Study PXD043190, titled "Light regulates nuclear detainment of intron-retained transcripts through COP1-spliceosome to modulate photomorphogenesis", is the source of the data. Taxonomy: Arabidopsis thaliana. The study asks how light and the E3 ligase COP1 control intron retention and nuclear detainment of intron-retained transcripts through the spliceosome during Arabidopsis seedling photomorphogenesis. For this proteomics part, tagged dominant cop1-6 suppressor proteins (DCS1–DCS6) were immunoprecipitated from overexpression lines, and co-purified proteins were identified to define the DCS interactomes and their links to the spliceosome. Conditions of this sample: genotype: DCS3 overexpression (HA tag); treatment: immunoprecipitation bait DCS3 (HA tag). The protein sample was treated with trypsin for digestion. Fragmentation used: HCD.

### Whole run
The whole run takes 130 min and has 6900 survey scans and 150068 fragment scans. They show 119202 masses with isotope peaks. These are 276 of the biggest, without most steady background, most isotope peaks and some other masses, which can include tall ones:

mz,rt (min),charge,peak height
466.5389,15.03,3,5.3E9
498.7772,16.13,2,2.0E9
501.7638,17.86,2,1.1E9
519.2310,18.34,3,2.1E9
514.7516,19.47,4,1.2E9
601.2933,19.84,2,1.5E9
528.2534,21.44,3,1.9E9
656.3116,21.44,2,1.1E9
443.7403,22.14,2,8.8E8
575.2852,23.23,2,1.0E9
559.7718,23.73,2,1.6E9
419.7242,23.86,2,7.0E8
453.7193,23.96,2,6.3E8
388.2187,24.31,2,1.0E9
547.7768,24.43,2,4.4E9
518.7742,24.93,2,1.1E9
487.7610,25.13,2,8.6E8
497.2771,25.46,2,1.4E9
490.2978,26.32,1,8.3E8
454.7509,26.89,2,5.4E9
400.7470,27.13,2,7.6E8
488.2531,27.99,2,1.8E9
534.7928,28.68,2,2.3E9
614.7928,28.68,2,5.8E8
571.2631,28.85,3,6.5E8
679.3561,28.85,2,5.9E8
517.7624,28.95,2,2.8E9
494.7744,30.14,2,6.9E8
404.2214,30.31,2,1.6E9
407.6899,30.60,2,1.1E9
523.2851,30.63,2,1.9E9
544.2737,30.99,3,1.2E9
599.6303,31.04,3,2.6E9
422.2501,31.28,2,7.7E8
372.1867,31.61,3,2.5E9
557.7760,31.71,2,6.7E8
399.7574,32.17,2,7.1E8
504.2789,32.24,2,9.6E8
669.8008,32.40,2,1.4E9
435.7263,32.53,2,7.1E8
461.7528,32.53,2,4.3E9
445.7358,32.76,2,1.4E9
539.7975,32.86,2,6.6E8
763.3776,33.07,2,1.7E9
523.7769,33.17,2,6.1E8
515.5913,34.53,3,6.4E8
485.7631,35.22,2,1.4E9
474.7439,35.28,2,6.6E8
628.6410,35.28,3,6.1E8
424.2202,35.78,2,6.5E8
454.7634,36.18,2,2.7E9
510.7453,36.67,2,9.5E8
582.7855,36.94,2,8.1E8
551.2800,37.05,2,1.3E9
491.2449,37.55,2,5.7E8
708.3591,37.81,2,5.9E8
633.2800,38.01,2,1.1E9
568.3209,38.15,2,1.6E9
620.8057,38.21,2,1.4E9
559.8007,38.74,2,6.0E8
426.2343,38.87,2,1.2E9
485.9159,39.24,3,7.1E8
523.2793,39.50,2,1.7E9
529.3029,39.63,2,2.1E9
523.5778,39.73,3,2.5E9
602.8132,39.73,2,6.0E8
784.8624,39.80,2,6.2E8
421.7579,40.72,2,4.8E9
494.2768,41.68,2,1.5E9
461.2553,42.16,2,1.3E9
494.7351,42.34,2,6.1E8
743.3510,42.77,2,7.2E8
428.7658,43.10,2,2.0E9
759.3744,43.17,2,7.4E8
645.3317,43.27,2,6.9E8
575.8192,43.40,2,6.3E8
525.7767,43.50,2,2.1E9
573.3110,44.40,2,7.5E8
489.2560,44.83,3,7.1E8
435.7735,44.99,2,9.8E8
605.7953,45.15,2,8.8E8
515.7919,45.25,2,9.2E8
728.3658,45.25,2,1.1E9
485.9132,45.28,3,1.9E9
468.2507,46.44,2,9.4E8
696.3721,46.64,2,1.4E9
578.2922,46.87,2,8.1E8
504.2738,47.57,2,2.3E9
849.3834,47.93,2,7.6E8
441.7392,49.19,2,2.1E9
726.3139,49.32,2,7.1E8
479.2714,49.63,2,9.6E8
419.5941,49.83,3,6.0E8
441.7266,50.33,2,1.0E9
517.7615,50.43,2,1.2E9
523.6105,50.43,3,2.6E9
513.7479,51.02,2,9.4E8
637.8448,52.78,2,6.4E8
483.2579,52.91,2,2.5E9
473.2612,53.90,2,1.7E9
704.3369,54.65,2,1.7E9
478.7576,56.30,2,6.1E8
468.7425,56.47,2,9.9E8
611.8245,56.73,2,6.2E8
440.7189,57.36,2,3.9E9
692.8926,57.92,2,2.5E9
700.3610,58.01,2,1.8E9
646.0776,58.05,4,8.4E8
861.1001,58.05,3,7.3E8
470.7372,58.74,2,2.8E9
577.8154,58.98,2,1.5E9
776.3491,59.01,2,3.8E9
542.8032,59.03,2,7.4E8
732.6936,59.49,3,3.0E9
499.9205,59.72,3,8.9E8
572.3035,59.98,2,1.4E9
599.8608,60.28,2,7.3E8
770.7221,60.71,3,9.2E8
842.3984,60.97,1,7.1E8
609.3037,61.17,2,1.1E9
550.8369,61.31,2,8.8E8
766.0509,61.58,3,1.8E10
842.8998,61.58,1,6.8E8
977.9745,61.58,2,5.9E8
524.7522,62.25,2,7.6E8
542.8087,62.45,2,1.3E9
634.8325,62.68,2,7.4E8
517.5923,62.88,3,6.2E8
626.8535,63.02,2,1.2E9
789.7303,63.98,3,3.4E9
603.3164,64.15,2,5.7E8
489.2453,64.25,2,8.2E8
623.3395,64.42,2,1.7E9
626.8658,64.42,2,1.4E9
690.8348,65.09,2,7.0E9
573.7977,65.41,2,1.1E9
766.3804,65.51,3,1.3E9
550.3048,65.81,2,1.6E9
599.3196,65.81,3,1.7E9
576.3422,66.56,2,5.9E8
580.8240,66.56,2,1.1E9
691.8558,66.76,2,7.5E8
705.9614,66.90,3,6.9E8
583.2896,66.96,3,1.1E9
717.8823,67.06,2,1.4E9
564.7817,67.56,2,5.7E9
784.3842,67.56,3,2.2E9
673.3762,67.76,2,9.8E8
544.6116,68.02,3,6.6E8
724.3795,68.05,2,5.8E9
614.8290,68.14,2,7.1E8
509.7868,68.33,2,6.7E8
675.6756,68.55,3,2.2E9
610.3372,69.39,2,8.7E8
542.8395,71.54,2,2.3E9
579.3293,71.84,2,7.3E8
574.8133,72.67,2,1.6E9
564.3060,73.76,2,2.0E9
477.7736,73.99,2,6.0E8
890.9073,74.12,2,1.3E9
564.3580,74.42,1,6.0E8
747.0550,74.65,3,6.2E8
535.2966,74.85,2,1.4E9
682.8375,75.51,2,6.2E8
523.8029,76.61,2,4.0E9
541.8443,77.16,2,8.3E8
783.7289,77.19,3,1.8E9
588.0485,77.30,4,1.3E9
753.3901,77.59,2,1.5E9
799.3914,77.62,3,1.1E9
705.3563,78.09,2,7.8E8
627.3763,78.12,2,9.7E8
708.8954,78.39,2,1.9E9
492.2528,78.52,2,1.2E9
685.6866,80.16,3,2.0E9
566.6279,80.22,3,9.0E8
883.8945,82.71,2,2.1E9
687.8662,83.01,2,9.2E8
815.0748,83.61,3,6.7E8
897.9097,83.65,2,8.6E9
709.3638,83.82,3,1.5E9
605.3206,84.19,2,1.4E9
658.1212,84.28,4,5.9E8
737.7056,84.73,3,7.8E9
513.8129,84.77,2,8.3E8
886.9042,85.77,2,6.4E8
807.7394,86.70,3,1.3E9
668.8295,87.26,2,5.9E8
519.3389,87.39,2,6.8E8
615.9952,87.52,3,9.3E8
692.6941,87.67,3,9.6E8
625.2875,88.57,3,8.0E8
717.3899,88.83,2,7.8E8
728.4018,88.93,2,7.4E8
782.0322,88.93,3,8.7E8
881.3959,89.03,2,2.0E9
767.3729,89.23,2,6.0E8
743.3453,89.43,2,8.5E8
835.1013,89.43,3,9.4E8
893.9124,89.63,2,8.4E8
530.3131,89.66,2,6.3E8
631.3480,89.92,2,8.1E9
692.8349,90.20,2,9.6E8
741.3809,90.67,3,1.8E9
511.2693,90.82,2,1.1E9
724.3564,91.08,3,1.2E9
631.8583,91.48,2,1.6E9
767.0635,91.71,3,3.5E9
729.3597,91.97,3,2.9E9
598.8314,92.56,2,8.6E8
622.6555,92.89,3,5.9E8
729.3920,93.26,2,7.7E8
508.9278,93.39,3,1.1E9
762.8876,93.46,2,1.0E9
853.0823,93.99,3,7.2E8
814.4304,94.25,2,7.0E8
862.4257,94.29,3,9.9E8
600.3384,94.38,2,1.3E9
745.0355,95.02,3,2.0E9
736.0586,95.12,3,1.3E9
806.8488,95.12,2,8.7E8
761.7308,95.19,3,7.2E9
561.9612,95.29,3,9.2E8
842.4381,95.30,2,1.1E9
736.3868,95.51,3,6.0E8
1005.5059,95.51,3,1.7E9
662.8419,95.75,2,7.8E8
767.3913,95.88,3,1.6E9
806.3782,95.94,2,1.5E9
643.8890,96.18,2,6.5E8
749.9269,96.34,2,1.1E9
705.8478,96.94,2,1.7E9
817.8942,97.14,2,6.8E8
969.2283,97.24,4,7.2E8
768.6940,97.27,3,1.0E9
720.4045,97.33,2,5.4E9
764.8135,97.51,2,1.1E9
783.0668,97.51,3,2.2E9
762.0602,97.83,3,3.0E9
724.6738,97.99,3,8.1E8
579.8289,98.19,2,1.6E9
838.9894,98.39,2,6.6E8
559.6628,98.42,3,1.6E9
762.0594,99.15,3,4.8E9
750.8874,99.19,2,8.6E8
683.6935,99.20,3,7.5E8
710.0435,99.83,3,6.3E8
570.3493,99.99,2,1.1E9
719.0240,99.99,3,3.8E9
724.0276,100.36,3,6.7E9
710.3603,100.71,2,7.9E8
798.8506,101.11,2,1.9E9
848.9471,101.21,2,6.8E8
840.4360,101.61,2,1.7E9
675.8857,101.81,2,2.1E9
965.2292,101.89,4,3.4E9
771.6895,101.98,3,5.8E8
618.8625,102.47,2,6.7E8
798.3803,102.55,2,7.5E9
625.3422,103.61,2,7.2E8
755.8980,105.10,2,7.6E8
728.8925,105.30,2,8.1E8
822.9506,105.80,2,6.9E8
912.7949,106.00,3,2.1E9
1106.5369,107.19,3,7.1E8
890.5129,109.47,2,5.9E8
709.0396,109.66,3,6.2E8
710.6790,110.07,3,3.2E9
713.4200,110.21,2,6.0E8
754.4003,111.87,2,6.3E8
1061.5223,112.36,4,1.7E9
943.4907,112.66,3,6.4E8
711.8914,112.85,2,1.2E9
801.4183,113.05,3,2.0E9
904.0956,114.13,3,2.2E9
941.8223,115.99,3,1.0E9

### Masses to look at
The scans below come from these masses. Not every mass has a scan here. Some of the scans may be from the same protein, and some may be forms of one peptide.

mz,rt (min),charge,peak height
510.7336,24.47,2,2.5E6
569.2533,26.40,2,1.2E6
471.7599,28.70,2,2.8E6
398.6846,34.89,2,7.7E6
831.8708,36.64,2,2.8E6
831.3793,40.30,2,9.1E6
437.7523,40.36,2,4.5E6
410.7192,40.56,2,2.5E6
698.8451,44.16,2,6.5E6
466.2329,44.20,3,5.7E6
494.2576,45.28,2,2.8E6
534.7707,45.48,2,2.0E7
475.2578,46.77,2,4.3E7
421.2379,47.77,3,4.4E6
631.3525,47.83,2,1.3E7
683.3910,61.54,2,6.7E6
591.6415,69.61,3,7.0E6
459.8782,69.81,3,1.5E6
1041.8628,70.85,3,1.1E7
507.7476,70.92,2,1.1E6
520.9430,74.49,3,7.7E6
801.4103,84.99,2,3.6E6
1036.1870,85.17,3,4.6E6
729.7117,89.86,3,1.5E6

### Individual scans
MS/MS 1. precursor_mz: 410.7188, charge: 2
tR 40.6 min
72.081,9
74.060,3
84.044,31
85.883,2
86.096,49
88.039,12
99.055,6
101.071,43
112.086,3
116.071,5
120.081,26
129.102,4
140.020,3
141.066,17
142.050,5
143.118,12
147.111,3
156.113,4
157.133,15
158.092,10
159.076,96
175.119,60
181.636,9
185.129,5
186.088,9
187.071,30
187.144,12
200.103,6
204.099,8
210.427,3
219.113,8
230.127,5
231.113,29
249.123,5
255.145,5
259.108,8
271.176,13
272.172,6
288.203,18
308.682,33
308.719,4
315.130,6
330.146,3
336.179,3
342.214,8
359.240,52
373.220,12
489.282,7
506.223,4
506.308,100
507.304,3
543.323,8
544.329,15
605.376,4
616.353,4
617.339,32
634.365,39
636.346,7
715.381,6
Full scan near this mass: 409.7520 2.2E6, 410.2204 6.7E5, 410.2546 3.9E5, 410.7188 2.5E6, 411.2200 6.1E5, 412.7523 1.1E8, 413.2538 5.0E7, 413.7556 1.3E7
Fragment annotation: 175.119: y1 +R, 288.203: y2 +L, 359.240: y3 +A, 506.308: y4 +F, 634.365: y5 +Q, 187.071: b2 +DA, 315.130: b3 +Q, 158.092: y1-NH3, 271.176: y2-NH3, 342.214: y3-NH3, 489.282: y4-NH3, 617.339: y5-NH3, 88.039: a1, 159.076: a2, 157.133: int AL-CO, 185.129: int AL, 200.103: int AQ, 219.113: int FA, 84.044: immonium Q-NH3, 86.096: immonium L/I, 101.071: immonium Q, 112.086: immonium R-NH3, 120.081: immonium F
Candidates:
- DAQFALR (98%)
From: Probable receptor-like protein kinase At2g21480 (At2g21480, Q9SJT0) (or a close relative)

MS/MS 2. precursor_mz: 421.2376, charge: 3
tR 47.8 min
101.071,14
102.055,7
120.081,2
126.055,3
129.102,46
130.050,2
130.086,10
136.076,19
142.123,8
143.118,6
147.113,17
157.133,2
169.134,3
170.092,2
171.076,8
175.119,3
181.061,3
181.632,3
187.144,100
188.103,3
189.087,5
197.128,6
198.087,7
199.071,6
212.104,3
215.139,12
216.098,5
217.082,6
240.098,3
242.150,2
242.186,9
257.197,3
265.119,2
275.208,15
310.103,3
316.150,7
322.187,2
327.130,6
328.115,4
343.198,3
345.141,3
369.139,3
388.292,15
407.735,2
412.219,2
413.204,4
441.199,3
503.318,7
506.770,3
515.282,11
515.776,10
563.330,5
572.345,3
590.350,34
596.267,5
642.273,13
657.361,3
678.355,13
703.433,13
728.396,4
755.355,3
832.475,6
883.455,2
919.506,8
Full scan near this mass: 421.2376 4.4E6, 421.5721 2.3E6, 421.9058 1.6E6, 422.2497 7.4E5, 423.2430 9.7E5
Fragment annotation: 147.113: y1 +K, 275.208: y2 +K, 388.292: y3 +L, 503.318: y4 +D, 590.350: y5 +S, 703.433: y6 +I, 832.475: y7 +E, 919.506: y8 +S, 215.139: b2 +TI, 343.198: b3 +Q, 129.102: y1-H2O, 130.086: y1-NH3, 257.197: y2-H2O, 572.345: y5-H2O, 407.735: y7-H2O++, 515.282: y9-H2O++, 515.776: y9-NH3++, 197.128: b2-H2O, 412.219: b4-H2O, 413.204: b4-NH3, 187.144: a2, 188.103: int QS-CO, 189.087: int SE-CO, 198.087: int QS-H2O, 199.071: int SE-H2O, 216.098: int QS, 217.082: int SE, 242.150: int IQ, 242.186: int LK, 316.150: int ISD, 327.130: int QSE-H2O, 345.141: int QSE, 101.071: immonium Q, 102.055: immonium E
Candidates:
- TIQSEISDLKK (99%)
From: AT3g61870/F21F14_40 (F21F14.40, Q9M277)

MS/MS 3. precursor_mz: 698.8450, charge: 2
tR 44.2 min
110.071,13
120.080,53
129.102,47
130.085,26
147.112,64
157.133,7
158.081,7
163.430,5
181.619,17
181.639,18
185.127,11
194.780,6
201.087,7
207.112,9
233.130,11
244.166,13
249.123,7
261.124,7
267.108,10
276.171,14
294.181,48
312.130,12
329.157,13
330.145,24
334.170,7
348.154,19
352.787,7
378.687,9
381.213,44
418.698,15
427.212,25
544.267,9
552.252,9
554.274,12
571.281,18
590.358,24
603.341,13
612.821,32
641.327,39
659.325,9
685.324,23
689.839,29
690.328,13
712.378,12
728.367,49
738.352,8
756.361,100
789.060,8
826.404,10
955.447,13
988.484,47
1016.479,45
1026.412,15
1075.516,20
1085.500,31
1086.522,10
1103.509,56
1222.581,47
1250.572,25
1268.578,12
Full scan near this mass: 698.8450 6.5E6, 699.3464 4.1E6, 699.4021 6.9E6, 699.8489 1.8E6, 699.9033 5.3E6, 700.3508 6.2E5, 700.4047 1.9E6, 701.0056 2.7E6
Fragment annotation: 147.112: y1 +K, 294.181: y2 +F, 381.213: y3 +S, 544.267: y4 +Y, 641.327: y5 +P, 826.404: y7 +NA, 955.447: y8 +E, 612.821: y10++ +RI, 329.157: b3 +GDR, 571.281: b5 +IE, 685.324: b6 +N, 756.361: b7 +A, 378.687: b7++, 427.212: b8++ +P, 1016.479: b9 +Y, 1103.509: b10 +S, 552.252: b10++, 1250.572: b11 +F, 129.102: y1-H2O, 130.085: y1-NH3, 276.171: y2-H2O, 312.130: b3-NH3, 738.352: b7-H2O, 418.698: b8-NH3++, 1085.500: b10-H2O, 728.367: a7, 988.484: a9, 1075.516: a10, 1222.581: a11, 689.839: p-H2O++, 690.328: p-NH3++, 233.130: int PY-CO, 261.124: int PY, 330.145: int PYS-H2O, 348.154: int PYS, 120.080: immonium F
Candidates:
- GDRIENAPYSFK (99%)
From: chorismate mutase (AT9943_LOCUS18837, A0A7G2FDR8) (or a close relative)

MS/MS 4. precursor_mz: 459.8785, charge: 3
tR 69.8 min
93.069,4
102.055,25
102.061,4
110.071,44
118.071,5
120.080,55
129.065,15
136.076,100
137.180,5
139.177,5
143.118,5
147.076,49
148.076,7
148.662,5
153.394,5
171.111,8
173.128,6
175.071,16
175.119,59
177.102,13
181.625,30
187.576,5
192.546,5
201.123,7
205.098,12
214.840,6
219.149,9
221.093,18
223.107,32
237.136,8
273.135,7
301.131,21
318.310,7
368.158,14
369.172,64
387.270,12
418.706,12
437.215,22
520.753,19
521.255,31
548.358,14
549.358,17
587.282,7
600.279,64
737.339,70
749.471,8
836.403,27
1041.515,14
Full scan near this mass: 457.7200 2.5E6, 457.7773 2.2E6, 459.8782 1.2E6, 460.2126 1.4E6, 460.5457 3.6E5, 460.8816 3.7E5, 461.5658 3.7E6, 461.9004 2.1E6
Fragment annotation: 175.119: y1 +R, 437.215: y3 +FD, 600.279: y4 +Y, 737.339: y5 +H, 369.172: y5++, 836.403: y6 +V, 418.706: y6++, 520.753: y8++ +GF, 175.071: b2 +SS, 147.076: a2, 177.102: int GF-CO, 205.098: int GF, 221.093: int YG, 237.136: int VH, 273.135: int HY-CO, 301.131: int HY, 368.158: int YGF, 110.071: immonium H, 120.080: immonium F, 136.076: immonium Y
Candidates:
- SSYGFVHYFDR (99%)
From: Oligouridylate-binding protein 1C (UBP1C, Q9LJH8) (or a close relative)

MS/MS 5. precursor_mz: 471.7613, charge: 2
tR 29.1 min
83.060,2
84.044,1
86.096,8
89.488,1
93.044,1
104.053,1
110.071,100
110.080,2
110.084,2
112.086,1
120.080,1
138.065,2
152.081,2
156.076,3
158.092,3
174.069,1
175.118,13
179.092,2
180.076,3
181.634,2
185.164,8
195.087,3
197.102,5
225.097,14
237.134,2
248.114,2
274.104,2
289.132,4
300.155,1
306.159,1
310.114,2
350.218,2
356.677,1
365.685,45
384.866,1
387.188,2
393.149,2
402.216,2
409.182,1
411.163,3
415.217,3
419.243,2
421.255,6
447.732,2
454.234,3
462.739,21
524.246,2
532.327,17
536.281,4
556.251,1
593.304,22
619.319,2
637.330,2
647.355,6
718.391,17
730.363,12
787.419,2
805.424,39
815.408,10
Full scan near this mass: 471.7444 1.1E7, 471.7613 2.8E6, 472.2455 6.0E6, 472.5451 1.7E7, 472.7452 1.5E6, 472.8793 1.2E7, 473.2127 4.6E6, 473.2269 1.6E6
Fragment annotation: 175.118: y1 +R, 421.255: y3 +VF, 536.281: y4 +D, 593.304: y5 +G, 730.363: y6 +H, 365.685: y6++, 415.217: y7++ +V, 350.218: b3 +LVH, 158.092: y1-NH3, 356.677: y6-H2O++, 185.164: a2, 195.087: int HG, 237.134: int VH, 310.114: int HGD, 409.182: int VHGD, 86.096: immonium L/I, 110.071: immonium H, 112.086: immonium R-NH3, 120.080: immonium F
Candidates:
- LVHGDVFR (99%)
From: chorismate mutase (AT9943_LOCUS18837, A0A7G2FDR8) (or a close relative)
Likely also present: HSADLLMR/2 at m/z 471.74, with 225.097: b2, 306.159: y2, 411.163: b4, 419.243: y3, 524.246: b5, 532.327: y4, 637.330: b6, 647.355: y5, 718.391: y6, 805.424: y7

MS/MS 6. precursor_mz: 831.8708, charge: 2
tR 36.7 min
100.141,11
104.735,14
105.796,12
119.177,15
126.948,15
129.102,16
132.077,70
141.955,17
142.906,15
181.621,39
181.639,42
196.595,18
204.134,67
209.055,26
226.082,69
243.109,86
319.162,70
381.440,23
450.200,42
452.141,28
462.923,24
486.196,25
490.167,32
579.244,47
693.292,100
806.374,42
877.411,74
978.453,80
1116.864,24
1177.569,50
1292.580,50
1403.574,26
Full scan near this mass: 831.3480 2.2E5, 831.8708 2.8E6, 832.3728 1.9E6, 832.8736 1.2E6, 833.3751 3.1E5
Fragment annotation: 204.134: y2 +GK, 319.162: y3 +N(+0.98), 450.200: y4 +M, 579.244: y5 +E, 693.292: y6 +N, 806.374: y7 +I, 877.411: y8 +A, 978.453: y9 +T, 1177.569: y11 +AQ, 1292.580: y12 +D, 243.109: b2 +NQ, 486.196: b4 +QD, 129.102: y1-H2O, 226.082: b2-NH3
Candidates:
- NQQDAQTAINEMN(+0.98)GK (99%)
From: Oligouridylate-binding protein 1C (UBP1C, Q9LJH8) (or a close relative)

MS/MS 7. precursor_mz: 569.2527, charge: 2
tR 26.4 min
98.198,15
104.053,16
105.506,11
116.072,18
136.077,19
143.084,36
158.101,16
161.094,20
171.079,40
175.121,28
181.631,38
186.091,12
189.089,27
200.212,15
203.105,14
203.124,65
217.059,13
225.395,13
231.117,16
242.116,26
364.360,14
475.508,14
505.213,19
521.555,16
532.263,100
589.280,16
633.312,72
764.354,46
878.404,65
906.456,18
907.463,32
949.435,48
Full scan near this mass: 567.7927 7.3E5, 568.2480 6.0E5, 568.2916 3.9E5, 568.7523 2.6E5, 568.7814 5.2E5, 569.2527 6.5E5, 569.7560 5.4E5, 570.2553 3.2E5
Fragment annotation: 175.121: y1 +R, 532.263: y4 +PME, 633.312: y5 +T, 764.354: y6 +M, 878.404: y7 +N, 949.435: y8 +A, 189.089: b2 +ST, 505.213: b5 +ANM, 171.079: b2-H2O, 242.116: b3-H2O, 161.094: a2, 186.091: int AN, 104.053: immonium M
Candidates:
- STANMTPMER (99%)
From: Ubiquitin carboxyl-terminal hydrolase 3 (UCH3, Q8GWE1)

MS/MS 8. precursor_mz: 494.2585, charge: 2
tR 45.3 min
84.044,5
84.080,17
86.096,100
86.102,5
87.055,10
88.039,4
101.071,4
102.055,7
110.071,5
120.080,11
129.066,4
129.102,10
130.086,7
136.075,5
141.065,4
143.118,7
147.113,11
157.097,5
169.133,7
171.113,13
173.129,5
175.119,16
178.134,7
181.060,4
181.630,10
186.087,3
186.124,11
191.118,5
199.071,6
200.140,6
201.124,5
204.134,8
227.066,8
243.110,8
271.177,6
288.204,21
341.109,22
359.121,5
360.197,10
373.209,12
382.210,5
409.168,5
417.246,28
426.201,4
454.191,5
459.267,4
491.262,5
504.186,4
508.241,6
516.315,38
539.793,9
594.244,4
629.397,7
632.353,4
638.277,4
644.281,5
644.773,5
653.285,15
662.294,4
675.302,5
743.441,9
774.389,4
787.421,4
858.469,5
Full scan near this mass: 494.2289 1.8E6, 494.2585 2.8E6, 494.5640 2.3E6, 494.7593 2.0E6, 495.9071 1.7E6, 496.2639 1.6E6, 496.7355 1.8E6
Fragment annotation: 175.119: y1 +R, 288.204: y2 +I, 417.246: y3 +E, 516.315: y4 +V, 629.397: y5 +L, 743.441: y6 +N, 858.469: y7 +D, 359.121: b3 +EDN, 271.177: y2-NH3, 227.066: b2-H2O, 341.109: b3-H2O, 454.191: b4-H2O, 102.055: a1, 84.044: immonium E-H2O, 86.096: immonium L/I, 87.055: immonium N, 88.039: immonium D
Candidates:
- EDNLVEIR (99%)
From: Importin subunit alpha-4 (IMPA4, O80480) (or a close relative)

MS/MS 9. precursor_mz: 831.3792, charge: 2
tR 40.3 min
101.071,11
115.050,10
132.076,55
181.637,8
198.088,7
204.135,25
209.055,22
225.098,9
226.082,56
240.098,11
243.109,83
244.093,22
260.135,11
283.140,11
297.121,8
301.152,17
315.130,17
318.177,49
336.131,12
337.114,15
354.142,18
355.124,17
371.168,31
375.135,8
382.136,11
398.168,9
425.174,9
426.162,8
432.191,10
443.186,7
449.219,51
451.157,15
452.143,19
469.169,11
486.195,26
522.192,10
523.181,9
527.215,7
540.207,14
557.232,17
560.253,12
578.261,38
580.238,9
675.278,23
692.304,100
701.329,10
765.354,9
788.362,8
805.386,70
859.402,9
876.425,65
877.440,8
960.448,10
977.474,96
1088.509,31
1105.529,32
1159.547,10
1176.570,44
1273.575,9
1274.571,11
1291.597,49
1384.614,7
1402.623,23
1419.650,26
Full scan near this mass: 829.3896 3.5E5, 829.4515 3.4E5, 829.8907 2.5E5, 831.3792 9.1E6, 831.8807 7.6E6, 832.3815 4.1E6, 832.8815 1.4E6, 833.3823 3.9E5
Against scan 6, this peptide measures about 0.98 Da lighter. Shared peaks include scan 6's b2, b4 and y2. Shifted by that mass: scan 6's y3 to 318.177, y4 to 449.219, y5 to 578.261, y6 to 692.304, y7 to 805.386.
Fragment annotation: 204.135: y2 +GK, 318.177: y3 +N, 449.219: y4 +M, 578.261: y5 +E, 692.304: y6 +N, 805.386: y7 +I, 876.425: y8 +A, 977.474: y9 +T, 1105.529: y10 +Q, 1176.570: y11 +A, 1291.597: y12 +D, 1419.650: y13 +Q, 243.109: b2 +NQ, 371.168: b3 +Q, 486.195: b4 +D, 557.232: b5 +A, 301.152: y3-NH3, 432.191: y4-NH3, 560.253: y5-H2O, 675.278: y6-NH3, 788.362: y7-NH3, 859.402: y8-NH3, 960.448: y9-NH3, 1088.509: y10-NH3, 1159.547: y11-NH3, 1273.575: y12-H2O, 1274.571: y12-NH3, 1402.623: y13-NH3, 701.329: y13-H2O++, 765.354: y14-H2O++, 225.098: b2-H2O, 226.082: b2-NH3, 354.142: b3-NH3, 469.169: b4-NH3, 540.207: b5-NH3, 244.093: int QD, 315.130: int QDA, 375.135: int NEM, 443.186: int QQDA, 101.071: immonium Q
Candidates:
- NQQDAQTAINEMNGK (99%)
From: Oligouridylate-binding protein 1C (UBP1C, Q9LJH8) (or a close relative)

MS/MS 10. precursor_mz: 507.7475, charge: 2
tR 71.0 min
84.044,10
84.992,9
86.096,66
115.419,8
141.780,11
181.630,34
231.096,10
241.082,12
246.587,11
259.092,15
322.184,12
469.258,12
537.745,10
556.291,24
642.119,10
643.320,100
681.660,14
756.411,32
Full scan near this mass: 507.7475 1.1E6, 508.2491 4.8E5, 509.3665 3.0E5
Fragment annotation: 322.184: y2 +FR, 469.258: y3 +F, 556.291: y4 +S, 643.320: y5 +S, 756.411: y6 +I, 259.092: b2 +EE, 241.082: b2-H2O, 231.096: a2, 84.044: immonium E-H2O, 86.096: immonium L/I
Candidates:
- EEISSFFR (99%)
From: BTB/POZ domain-containing protein At1g21780 (At1g21780, Q9XHZ8)

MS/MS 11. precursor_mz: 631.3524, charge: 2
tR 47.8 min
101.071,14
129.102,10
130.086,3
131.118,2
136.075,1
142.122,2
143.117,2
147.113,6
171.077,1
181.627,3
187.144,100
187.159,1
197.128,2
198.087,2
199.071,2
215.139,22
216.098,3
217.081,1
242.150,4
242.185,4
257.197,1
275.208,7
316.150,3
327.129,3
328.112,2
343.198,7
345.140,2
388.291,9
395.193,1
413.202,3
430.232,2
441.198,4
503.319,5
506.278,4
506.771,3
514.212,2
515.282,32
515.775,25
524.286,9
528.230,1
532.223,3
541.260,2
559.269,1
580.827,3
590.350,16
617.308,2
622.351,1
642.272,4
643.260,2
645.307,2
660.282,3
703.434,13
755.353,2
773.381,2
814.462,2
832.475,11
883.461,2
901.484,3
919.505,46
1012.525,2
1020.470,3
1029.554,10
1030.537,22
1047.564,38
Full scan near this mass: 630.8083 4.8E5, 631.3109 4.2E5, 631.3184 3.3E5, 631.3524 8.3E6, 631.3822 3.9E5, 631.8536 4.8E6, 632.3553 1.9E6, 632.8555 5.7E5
Same neutral mass as scan 2, in a different charge state and at about the same time. Recurring here: scan 2's y1, y2, y3, y4, y5, y6, y7 and y8.
Fragment annotation: 147.113: y1 +K, 275.208: y2 +K, 388.291: y3 +L, 503.319: y4 +D, 590.350: y5 +S, 703.434: y6 +I, 832.475: y7 +E, 919.505: y8 +S, 1047.564: y9 +Q, 524.286: y9++, 580.827: y10++ +I, 215.139: b2 +TI, 343.198: b3 +Q, 430.232: b4 +S, 559.269: b5 +E, 129.102: y1-H2O, 130.086: y1-NH3, 257.197: y2-H2O, 814.462: y7-H2O, 1029.554: y9-H2O, 1030.537: y9-NH3, 515.282: y9-H2O++, 515.775: y9-NH3++, 197.128: b2-H2O, 413.202: b4-NH3, 541.260: b5-H2O, 187.144: a2, 622.351: p-H2O++, 198.087: int QS-H2O, 199.071: int SE-H2O, 216.098: int QS, 217.081: int SE, 242.150: int IQ, 242.185: int LK, 316.150: int ISD, 327.129: int QSE-H2O, 345.140: int QSE, 101.071: immonium Q
Candidates:
- TIQSEISDLKK (99%)
From: AT3g61870/F21F14_40 (F21F14.40, Q9M277)

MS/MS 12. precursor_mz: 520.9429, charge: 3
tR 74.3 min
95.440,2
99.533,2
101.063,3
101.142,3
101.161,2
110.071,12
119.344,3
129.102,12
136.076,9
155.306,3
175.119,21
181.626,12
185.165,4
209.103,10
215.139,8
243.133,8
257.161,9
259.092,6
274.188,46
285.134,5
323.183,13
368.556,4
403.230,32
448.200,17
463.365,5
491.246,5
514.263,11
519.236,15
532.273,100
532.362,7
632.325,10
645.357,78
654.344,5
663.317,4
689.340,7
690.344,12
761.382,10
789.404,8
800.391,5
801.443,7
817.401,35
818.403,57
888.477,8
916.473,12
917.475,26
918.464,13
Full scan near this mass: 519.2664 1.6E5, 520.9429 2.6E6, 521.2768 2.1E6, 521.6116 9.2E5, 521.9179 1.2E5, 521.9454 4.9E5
Fragment annotation: 175.119: y1 +R, 274.188: y2 +V, 403.230: y3 +E, 532.273: y4 +E, 645.357: y5 +I, 323.183: y5++, 801.443: y7 +GV, 448.200: b3 +YFH, 519.236: b4 +A, 632.325: b5 +L, 689.340: b6 +G, 817.401: b8 +AG, 916.473: b9 +V, 257.161: y2-NH3, 514.263: y4-H2O, 789.404: a8, 888.477: a9, 209.103: int HA, 215.139: int IE-CO, 243.133: int IE, 259.092: int EE, 285.134: int FH, 110.071: immonium H, 136.076: immonium Y
Candidates:
- YFHALGAGVIEEVR (99%)
From: Oligouridylate-binding protein 1C (UBP1C, Q9LJH8)

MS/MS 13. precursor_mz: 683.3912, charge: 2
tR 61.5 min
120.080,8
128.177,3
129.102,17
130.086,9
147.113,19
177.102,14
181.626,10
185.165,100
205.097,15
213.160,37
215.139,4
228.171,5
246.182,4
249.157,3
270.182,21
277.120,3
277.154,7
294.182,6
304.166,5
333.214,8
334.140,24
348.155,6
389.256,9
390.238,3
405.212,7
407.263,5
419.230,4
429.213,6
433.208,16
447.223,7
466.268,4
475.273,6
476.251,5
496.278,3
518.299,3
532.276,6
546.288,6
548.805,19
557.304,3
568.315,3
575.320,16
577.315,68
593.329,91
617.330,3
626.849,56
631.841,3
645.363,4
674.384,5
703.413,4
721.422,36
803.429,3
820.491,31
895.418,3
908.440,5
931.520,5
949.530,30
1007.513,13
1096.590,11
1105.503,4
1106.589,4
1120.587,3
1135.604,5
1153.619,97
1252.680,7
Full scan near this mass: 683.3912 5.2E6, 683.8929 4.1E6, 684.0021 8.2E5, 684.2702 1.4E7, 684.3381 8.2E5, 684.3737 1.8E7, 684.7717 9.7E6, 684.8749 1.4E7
Fragment annotation: 147.113: y1 +K, 246.182: y2 +V, 333.214: y3 +S, 496.278: y4 +Y, 593.329: y5 +P, 721.422: y6 +K, 820.491: y7 +V, 949.530: y8 +E, 475.273: y8++, 1096.590: y9 +F, 548.805: y9++, 1153.619: y10 +G, 577.315: y10++, 1252.680: y11 +V, 626.849: y11++, 213.160: b2 +IV, 270.182: b3 +G, 546.288: b5 +FE, 645.363: b6 +V, 1120.587: b10, 129.102: y1-H2O, 130.086: y1-NH3, 228.171: y2-H2O, 575.320: y5-H2O, 703.413: y6-H2O, 931.520: y8-H2O, 466.268: y8-H2O++, 1135.604: y10-H2O, 568.315: y10-H2O++, 185.165: a2, 518.299: a5, 674.384: p-H2O++, 177.102: int GF-CO, 205.097: int GF, 277.120: int FE, 304.166: int VGF, 334.140: int GFE, 348.155: int PYS, 433.208: int VGFE, 447.223: int PYSV, 476.251: int KPYS, 120.080: immonium F
Candidates:
- IVGFEVKPYSVK (99%)
From: chorismate mutase (AT9943_LOCUS18837, A0A7G2FDR8) (or a close relative)

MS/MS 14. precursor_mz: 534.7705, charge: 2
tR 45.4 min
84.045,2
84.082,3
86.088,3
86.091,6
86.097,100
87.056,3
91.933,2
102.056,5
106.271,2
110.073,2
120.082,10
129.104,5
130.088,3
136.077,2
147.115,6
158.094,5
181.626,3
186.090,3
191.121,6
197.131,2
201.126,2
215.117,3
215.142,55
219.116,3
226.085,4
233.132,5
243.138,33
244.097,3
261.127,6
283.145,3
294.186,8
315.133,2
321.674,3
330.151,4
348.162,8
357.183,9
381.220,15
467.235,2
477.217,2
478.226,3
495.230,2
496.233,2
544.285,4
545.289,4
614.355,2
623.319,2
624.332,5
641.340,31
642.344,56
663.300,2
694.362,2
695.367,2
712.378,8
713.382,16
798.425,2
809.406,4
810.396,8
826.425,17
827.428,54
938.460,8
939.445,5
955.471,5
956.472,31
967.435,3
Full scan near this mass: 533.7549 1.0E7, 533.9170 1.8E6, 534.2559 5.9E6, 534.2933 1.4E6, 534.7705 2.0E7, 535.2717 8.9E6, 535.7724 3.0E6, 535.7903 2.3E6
Against scan 3, the neutral mass is about 328.15 Da lighter. Recurring here: scan 3's y1, y2, y3 and y5. Moved by the same mass: that scan's b5 to 243.138 (b2 here), b6 to 357.183 (b3 here).
Fragment annotation: 147.115: y1 +K, 294.186: y2 +F, 381.220: y3 +S, 544.285: y4 +Y, 641.340: y5 +P, 712.378: y6 +A, 826.425: y7 +N, 955.471: y8 +E, 243.138: b2 +IE, 357.183: b3 +N, 129.104: y1-H2O, 130.088: y1-NH3, 694.362: y6-H2O, 215.142: a2, 158.094: int NA-CO, 186.090: int NA, 226.085: int EN-H2O, 233.132: int PY-CO, 244.097: int EN, 261.127: int PY, 283.145: int NAP, 315.133: int ENA, 330.151: int PYS-H2O, 348.162: int PYS, 495.230: int PYSF, 84.045: immonium E-H2O, 84.082: immonium K-NH3, 86.097: immonium L/I, 87.056: immonium N, 102.056: immonium E, 120.082: immonium F, 136.077: immonium Y
Candidates:
- IENAPYSFK (99%)
From: chorismate mutase (AT9943_LOCUS18837, A0A7G2FDR8) (or a close relative)

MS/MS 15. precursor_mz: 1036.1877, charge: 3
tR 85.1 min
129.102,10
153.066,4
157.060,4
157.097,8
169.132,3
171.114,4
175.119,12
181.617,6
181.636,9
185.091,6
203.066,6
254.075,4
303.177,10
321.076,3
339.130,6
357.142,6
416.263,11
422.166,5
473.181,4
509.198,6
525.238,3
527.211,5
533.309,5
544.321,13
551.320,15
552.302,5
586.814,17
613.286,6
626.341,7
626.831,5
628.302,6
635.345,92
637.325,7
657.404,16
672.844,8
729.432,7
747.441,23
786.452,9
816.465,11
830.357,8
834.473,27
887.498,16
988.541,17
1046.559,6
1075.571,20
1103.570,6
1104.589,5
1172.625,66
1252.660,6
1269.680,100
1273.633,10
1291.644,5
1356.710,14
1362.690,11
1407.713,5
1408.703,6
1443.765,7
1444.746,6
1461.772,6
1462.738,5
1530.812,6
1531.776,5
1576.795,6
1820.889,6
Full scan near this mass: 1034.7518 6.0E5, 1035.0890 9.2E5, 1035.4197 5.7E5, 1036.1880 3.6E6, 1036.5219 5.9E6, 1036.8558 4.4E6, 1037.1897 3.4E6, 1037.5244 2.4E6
Fragment annotation: 175.119: y1 +R, 303.177: y2 +Q, 416.263: y3 +I, 544.321: y4 +Q, 657.404: y5 +L, 786.452: y6 +E, 887.498: y7 +T, 988.541: y8 +T, 1075.571: y9 +S, 1172.625: y10 +P, 586.814: y10++, 1269.680: y11 +P, 635.345: y11++, 1356.710: y12 +S, 1443.765: y13 +S, 551.320: b5, 747.441: b7 +PV, 834.473: b8 +S, 1046.559: b10 +PD, 1103.570: b11 +G, 1291.644: b13 +ST, 1362.690: b14 +A, 1461.772: b15 +V, 1576.795: b16 +D, 1252.660: y11-NH3, 626.341: y11-H2O++, 626.831: y11-NH3++, 533.309: b5-H2O, 729.432: b7-H2O, 816.465: b8-H2O, 1273.633: b13-H2O, 637.325: b13-H2O++, 672.844: b14-H2O++, 1444.746: b15-NH3, 157.097: int SP-CO, 171.114: int AV, 185.091: int SP, 203.066: int DS, 357.142: int SPDG, 613.286: int PPSTTE
Candidates:
- (-17.03)-QLKPTPVSPDGSTAVDSSSPPSTTELQIQR (99%)
From: AT3g61870/F21F14_40 (F21F14.40, Q9M277)

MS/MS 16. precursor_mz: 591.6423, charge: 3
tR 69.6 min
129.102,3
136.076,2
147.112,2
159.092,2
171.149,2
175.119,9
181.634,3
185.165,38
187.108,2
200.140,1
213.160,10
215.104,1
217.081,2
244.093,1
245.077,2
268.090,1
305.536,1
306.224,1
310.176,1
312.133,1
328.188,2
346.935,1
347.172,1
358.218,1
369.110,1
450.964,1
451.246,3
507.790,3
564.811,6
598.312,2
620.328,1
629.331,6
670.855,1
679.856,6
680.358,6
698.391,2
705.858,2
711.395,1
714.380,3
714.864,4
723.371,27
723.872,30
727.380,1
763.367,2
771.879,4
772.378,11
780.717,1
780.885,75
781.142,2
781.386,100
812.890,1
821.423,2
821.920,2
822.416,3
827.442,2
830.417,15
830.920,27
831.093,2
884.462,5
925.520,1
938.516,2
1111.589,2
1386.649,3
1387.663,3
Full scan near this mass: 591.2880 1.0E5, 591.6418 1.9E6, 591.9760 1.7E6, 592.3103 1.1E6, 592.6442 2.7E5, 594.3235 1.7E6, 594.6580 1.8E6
Fragment annotation: 175.119: y1 +R, 347.172: y3 +GD, 358.218: y6++ +VLR, 451.246: y8++ +GE, 507.790: y9++ +L, 564.811: y10++ +N, 629.331: y11++ +E, 679.856: y12++ +T, 723.371: y13++ +S, 780.885: y14++ +D, 830.417: y15++ +V, 213.160: b2 +IV, 328.188: b3 +D, 698.391: y6-NH3, 827.442: y7-NH3, 884.462: y8-NH3, 1111.589: y10-NH3, 620.328: y11-H2O++, 670.855: y12-H2O++, 714.864: y13-NH3++, 771.879: y14-H2O++, 772.378: y14-NH3++, 310.176: b3-H2O, 185.165: a2, 187.108: int VD-CO, 215.104: int VD, 244.093: int EN, 680.358: y12++ isotope, 723.872: y13++ isotope, 781.386: y14++ isotope, 830.920: y15++ isotope
Candidates:
- IVDSTENLGEVLRGDR (99%)
From: chorismate mutase (AT9943_LOCUS18837, A0A7G2FDR8) (or a close relative)

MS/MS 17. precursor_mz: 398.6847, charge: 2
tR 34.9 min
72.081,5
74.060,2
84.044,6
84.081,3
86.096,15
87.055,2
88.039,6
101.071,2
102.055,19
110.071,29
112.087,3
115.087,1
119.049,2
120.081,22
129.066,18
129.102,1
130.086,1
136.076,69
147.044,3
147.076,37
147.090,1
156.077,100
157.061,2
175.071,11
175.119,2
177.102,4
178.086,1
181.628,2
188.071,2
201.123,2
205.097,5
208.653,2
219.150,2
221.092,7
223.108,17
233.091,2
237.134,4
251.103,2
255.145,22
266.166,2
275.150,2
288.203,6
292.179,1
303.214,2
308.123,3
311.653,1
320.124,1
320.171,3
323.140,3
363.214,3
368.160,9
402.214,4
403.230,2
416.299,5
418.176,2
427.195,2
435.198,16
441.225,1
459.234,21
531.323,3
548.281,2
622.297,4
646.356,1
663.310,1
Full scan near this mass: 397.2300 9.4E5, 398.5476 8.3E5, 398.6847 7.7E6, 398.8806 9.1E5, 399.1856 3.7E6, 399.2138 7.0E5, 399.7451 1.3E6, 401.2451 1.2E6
Compared with scan 4, the neutral mass is about 581.26 Da lighter. Recurring here: that scan's b2. Moved by the same mass: that scan's y5 to 156.077 (y1 here), y6 to 255.145 (y2 here).
Fragment annotation: 156.077: y1 +H, 255.145: y2 +V, 402.214: y3 +F, 459.234: y4 +G, 622.297: y5 +Y, 311.653: y5++, 175.071: b2 +SS, 237.134: y2-H2O, 441.225: y4-H2O, 157.061: b2-H2O, 320.124: b3-H2O, 147.076: a2, 177.102: int GF-CO, 205.097: int GF, 221.092: int YG, 223.108: int SY-CO, 233.091: int SY-H2O, 251.103: int SY, 308.123: int SYG, 368.160: int YGF, 72.081: immonium V, 110.071: immonium H, 120.081: immonium F, 136.076: immonium Y
Candidates:
- SSYGFVH (98%)
From: Oligouridylate-binding protein 1C (UBP1C, Q9LJH8) (or a close relative)

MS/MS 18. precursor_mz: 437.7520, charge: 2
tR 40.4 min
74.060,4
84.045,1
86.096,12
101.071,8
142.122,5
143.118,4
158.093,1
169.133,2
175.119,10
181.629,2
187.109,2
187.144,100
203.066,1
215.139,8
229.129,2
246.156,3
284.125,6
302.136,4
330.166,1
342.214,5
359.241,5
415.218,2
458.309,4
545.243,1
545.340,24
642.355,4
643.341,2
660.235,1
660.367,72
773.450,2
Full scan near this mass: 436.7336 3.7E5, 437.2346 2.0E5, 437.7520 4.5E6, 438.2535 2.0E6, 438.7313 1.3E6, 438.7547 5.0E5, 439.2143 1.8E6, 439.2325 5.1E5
Fragment annotation: 175.119: y1 +R, 246.156: y2 +A, 359.241: y3 +L, 458.309: y4 +V, 545.340: y5 +S, 660.367: y6 +D, 773.450: y7 +I, 215.139: b2 +TI, 330.166: b3 +D, 158.093: y1-NH3, 229.129: y2-NH3, 342.214: y3-NH3, 642.355: y6-H2O, 643.341: y6-NH3, 74.060: a1, 187.144: a2, 187.109: int SV, 203.066: int DS, 284.125: int DSV-H2O, 302.136: int DSV, 415.218: int IDSV, 86.096: immonium L/I
Candidates:
- TIDSVLAR (99%)
From: VAMP-like protein YKT61 (YKT61, Q9ZRD6)

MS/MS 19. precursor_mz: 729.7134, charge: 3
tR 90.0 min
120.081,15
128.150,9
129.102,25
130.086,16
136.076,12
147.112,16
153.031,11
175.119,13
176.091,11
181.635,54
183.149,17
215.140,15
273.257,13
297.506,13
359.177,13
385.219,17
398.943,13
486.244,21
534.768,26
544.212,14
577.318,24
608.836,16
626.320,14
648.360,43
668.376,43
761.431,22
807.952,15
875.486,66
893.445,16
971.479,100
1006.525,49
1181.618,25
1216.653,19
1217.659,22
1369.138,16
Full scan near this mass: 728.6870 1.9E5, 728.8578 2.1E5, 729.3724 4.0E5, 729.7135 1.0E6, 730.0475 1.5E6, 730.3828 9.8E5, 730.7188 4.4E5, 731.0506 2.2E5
Fragment annotation: 147.112: y1 +K, 577.318: y5, 648.360: y6 +A, 761.431: y7 +L, 875.486: y8 +N, 1006.525: y9 +M, 1216.653: y11 +PL, 608.836: y11++, 668.376: b6, 385.219: b7++ +T, 971.479: b9 +SD, 486.244: b9++, 534.768: b10++ +P, 1181.618: b11 +L, 129.102: y1-H2O, 130.086: y1-NH3, 359.177: int LMN, 1217.659: y11 isotope
Candidates:
- IRETPATSDPLMNLATSEIK (99%)
From: ABC transporter G family member 12 (ABCG12, Q9C8K2)

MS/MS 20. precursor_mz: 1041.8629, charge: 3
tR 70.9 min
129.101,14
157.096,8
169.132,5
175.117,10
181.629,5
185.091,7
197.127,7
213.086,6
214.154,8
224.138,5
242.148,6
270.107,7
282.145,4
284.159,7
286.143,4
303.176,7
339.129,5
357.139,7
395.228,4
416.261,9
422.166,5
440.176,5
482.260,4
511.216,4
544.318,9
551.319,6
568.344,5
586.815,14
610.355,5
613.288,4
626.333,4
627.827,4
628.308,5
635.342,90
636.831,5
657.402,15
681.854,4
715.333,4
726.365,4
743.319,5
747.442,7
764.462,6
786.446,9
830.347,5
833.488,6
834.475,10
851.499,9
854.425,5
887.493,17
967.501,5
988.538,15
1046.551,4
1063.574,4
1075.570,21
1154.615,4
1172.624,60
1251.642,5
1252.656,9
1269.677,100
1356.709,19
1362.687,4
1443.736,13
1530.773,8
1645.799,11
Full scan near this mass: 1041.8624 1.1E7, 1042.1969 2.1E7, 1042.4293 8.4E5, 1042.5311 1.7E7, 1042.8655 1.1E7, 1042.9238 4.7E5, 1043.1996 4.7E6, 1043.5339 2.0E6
Relative to scan 15, the neutral mass is about 17.03 Da heavier. Recurring here: scan 15's y8, y9, y10, y10++, y11, y11++, y12 and y13. Moved by the same mass: that scan's b5 to 568.344, b7 to 764.462, b8 to 851.499, b10 to 1063.574.
Fragment annotation: 175.117: y1 +R, 303.176: y2 +Q, 416.261: y3 +I, 544.318: y4 +Q, 657.402: y5 +L, 786.446: y6 +E, 887.493: y7 +T, 988.538: y8 +T, 1075.570: y9 +S, 1172.624: y10 +P, 586.815: y10++, 1269.677: y11 +P, 635.342: y11++, 1356.709: y12 +S, 1443.736: y13 +S, 1530.773: y14 +S, 1645.799: y15 +D, 242.148: b2 +QL, 568.344: b5 +KPT, 764.462: b7 +PV, 851.499: b8 +S, 1063.574: b10 +PD, 1154.615: y10-H2O, 1252.656: y11-NH3, 626.333: y11-H2O++, 224.138: b2-H2O, 551.319: b5-NH3, 747.442: b7-NH3, 833.488: b8-H2O, 834.475: b8-NH3, 1046.551: b10-NH3, 1362.687: b14-NH3, 214.154: a2, 157.096: int SP-CO, 169.132: int PV-CO, 185.091: int SP, 197.127: int PV, 213.086: int PD, 270.107: int PDG, 282.145: int SPP, 284.159: int PVS, 357.139: int SPDG, 395.228: int PTPV, 482.260: int PTPVS
Candidates:
- QLKPTPVSPDGSTAVDSSSPPSTTELQIQR (99%)
From: AT3g61870/F21F14_40 (F21F14.40, Q9M277)

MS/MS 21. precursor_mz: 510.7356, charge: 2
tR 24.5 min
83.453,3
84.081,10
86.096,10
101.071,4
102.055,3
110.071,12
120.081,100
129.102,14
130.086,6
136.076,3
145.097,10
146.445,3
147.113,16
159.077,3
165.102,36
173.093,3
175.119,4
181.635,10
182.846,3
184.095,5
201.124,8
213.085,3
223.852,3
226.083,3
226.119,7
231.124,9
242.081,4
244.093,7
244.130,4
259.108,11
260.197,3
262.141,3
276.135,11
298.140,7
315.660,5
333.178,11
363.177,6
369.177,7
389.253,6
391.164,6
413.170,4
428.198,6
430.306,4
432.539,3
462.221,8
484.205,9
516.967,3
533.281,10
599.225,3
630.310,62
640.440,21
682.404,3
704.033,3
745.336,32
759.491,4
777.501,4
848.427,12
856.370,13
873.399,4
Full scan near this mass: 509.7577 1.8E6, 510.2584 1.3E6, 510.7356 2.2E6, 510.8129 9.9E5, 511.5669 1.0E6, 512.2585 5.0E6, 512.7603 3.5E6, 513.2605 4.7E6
Fragment annotation: 147.113: y1 +K, 262.141: y2 +D, 333.178: y3 +A, 462.221: y4 +E, 630.310: y6 +PA, 315.660: y6++, 745.336: y7 +D, 873.399: y8 +Q, 276.135: b2 +FQ, 391.164: b3 +D, 129.102: y1-H2O, 130.086: y1-NH3, 244.130: y2-H2O, 856.370: y8-NH3, 428.198: y8-H2O++, 259.108: b2-NH3, 244.093: int QD, 298.140: int PAE, 369.177: int PAEA, 413.170: int DPAE, 484.205: int PAEAD, 84.081: immonium K-NH3, 101.071: immonium Q, 102.055: immonium E, 120.081: immonium F
Candidates:
- FQDPAEADK (99%)
From: VAMP-like protein YKT61 (YKT61, Q9ZRD6)

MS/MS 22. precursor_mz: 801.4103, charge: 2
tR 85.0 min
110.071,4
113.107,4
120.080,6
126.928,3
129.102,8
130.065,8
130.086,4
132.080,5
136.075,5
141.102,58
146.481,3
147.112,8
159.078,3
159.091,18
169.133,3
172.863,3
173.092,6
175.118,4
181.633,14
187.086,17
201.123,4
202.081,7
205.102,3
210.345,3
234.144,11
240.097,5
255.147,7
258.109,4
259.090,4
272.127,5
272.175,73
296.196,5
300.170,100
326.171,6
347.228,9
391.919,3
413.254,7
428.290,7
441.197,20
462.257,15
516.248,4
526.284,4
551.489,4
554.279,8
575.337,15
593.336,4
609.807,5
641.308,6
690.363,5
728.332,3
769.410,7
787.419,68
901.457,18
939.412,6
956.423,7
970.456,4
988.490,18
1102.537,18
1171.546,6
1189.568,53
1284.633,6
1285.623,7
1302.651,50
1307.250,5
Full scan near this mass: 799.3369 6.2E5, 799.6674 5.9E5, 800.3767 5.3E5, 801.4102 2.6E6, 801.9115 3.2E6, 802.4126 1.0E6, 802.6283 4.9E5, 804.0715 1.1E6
Fragment annotation: 147.112: y1 +K, 234.144: y2 +S, 347.228: y3 +L, 462.257: y4 +D, 575.337: y5 +L, 690.363: y6 +D, 787.419: y7 +P, 901.457: y8 +N, 988.490: y9 +S, 1102.537: y10 +N, 1189.568: y11 +S, 1302.651: y12 +L, 300.170: b2 +IW, 413.254: b3 +L, 129.102: y1-H2O, 130.086: y1-NH3, 769.410: y7-H2O, 1171.546: y11-H2O, 1284.633: y12-H2O, 1285.623: y12-NH3, 272.175: a2, 201.123: int LS, 202.081: int SN, 326.171: int PDL, 441.197: int PDLD, 554.279: int PDLDL, 159.091: immonium W
Candidates:
- IWLSNSNPDLDLSK (99%)
From: Lung seven transmembrane receptor family protein (AN1_LOCUS24389, A0A654G766)

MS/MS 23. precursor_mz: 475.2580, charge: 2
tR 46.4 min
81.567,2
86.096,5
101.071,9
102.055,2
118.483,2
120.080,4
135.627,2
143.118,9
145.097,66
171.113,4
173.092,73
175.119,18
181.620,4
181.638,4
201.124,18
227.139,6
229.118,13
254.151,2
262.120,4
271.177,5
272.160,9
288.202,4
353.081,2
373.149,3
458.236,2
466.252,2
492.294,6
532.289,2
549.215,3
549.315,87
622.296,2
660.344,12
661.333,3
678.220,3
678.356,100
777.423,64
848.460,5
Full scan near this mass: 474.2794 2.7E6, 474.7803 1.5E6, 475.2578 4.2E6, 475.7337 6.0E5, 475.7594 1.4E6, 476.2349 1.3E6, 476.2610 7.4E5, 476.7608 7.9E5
Fragment annotation: 175.119: y1 +R, 549.315: y4 +INF, 678.356: y5 +E, 848.460: y7 +VA, 201.124: b2 +TV, 272.160: b3 +A, 532.289: y4-NH3, 660.344: y5-H2O, 661.333: y5-NH3, 254.151: b3-H2O, 466.252: p-H2O++, 143.118: int VA-CO, 171.113: int VA, 262.120: int NF, 86.096: immonium L/I, 102.055: immonium E, 120.080: immonium F
Candidates:
- TVAEINFR (85%)
From: Protein BONZAI 3 (BON3, Q5XQC7)

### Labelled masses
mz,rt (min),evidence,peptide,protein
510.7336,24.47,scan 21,FQDPAEADK,YKT61
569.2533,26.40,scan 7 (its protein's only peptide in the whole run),STANMTPMER,UCH3 (rests on one peptide)
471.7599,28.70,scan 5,LVHGDVFR,chorismate mutase (A0A7G2FDR8) (or a close relative)
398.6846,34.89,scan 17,SSYGFVH,UBP1C (or a close relative)
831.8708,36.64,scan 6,NQQDAQTAINEMN(+0.98)GK,UBP1C (or a close relative)
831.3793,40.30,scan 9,NQQDAQTAINEMNGK,UBP1C (or a close relative)
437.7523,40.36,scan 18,TIDSVLAR,YKT61
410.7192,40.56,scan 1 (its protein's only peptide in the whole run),DAQFALR,At2g21480 (or a close relative) (rests on one peptide)
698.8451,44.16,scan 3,GDRIENAPYSFK,chorismate mutase (A0A7G2FDR8) (or a close relative)
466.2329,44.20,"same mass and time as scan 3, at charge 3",GDRIENAPYSFK,chorismate mutase (A0A7G2FDR8) (or a close relative)
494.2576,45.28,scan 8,EDNLVEIR,IMPA4 (or a close relative)
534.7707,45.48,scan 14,IENAPYSFK,chorismate mutase (A0A7G2FDR8) (or a close relative)
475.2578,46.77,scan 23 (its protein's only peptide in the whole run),TVAEINFR,BON3 (rests on one peptide)
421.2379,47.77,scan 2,TIQSEISDLKK,F21F14.40
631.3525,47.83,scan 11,TIQSEISDLKK,F21F14.40
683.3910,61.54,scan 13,IVGFEVKPYSVK,chorismate mutase (A0A7G2FDR8) (or a close relative)
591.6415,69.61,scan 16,IVDSTENLGEVLRGDR,chorismate mutase (A0A7G2FDR8) (or a close relative)
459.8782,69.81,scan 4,SSYGFVHYFDR,UBP1C (or a close relative)
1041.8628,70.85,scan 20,QLKPTPVSPDGSTAVDSSSPPSTTELQIQR,F21F14.40
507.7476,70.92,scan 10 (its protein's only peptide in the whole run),EEISSFFR,At1g21780 (rests on one peptide)
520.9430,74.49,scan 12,YFHALGAGVIEEVR,UBP1C
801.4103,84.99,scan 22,IWLSNSNPDLDLSK,Lung seven transmembrane receptor family protein (A0A654G766)
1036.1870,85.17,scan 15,(-17.03)-QLKPTPVSPDGSTAVDSSSPPSTTELQIQR,F21F14.40
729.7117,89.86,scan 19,IRETPATSDPLMNLATSEIK,ABCG12

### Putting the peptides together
- Scans 2, 11, 15 and 20: 2 peptides of AT3g61870/F21F14_40 (F21F14.40, Q9M277). These scans cover residues 117-157 of its 272 residues.
- Scans 3, 5, 13, 14 and 16: 5 peptides of chorismate mutase (AT9943_LOCUS18837, A0A7G2FDR8). These scans cover residues 564-588, 689-700 and 820-827 of its 1133 residues. Each could also come from a close relative.
- Scans 4, 6, 9, 12 and 17: 4 peptides of Oligouridylate-binding protein 1C (UBP1C, Q9LJH8). These scans cover residues 96-106, 194-208 and 284-297 of its 427 residues. 3 of the peptides could also come from a close relative.
- Scans 18 and 21: 2 peptides of VAMP-like protein YKT61 (YKT61, Q9ZRD6). These scans cover residues 131-139 and 157-164 of its 199 residues.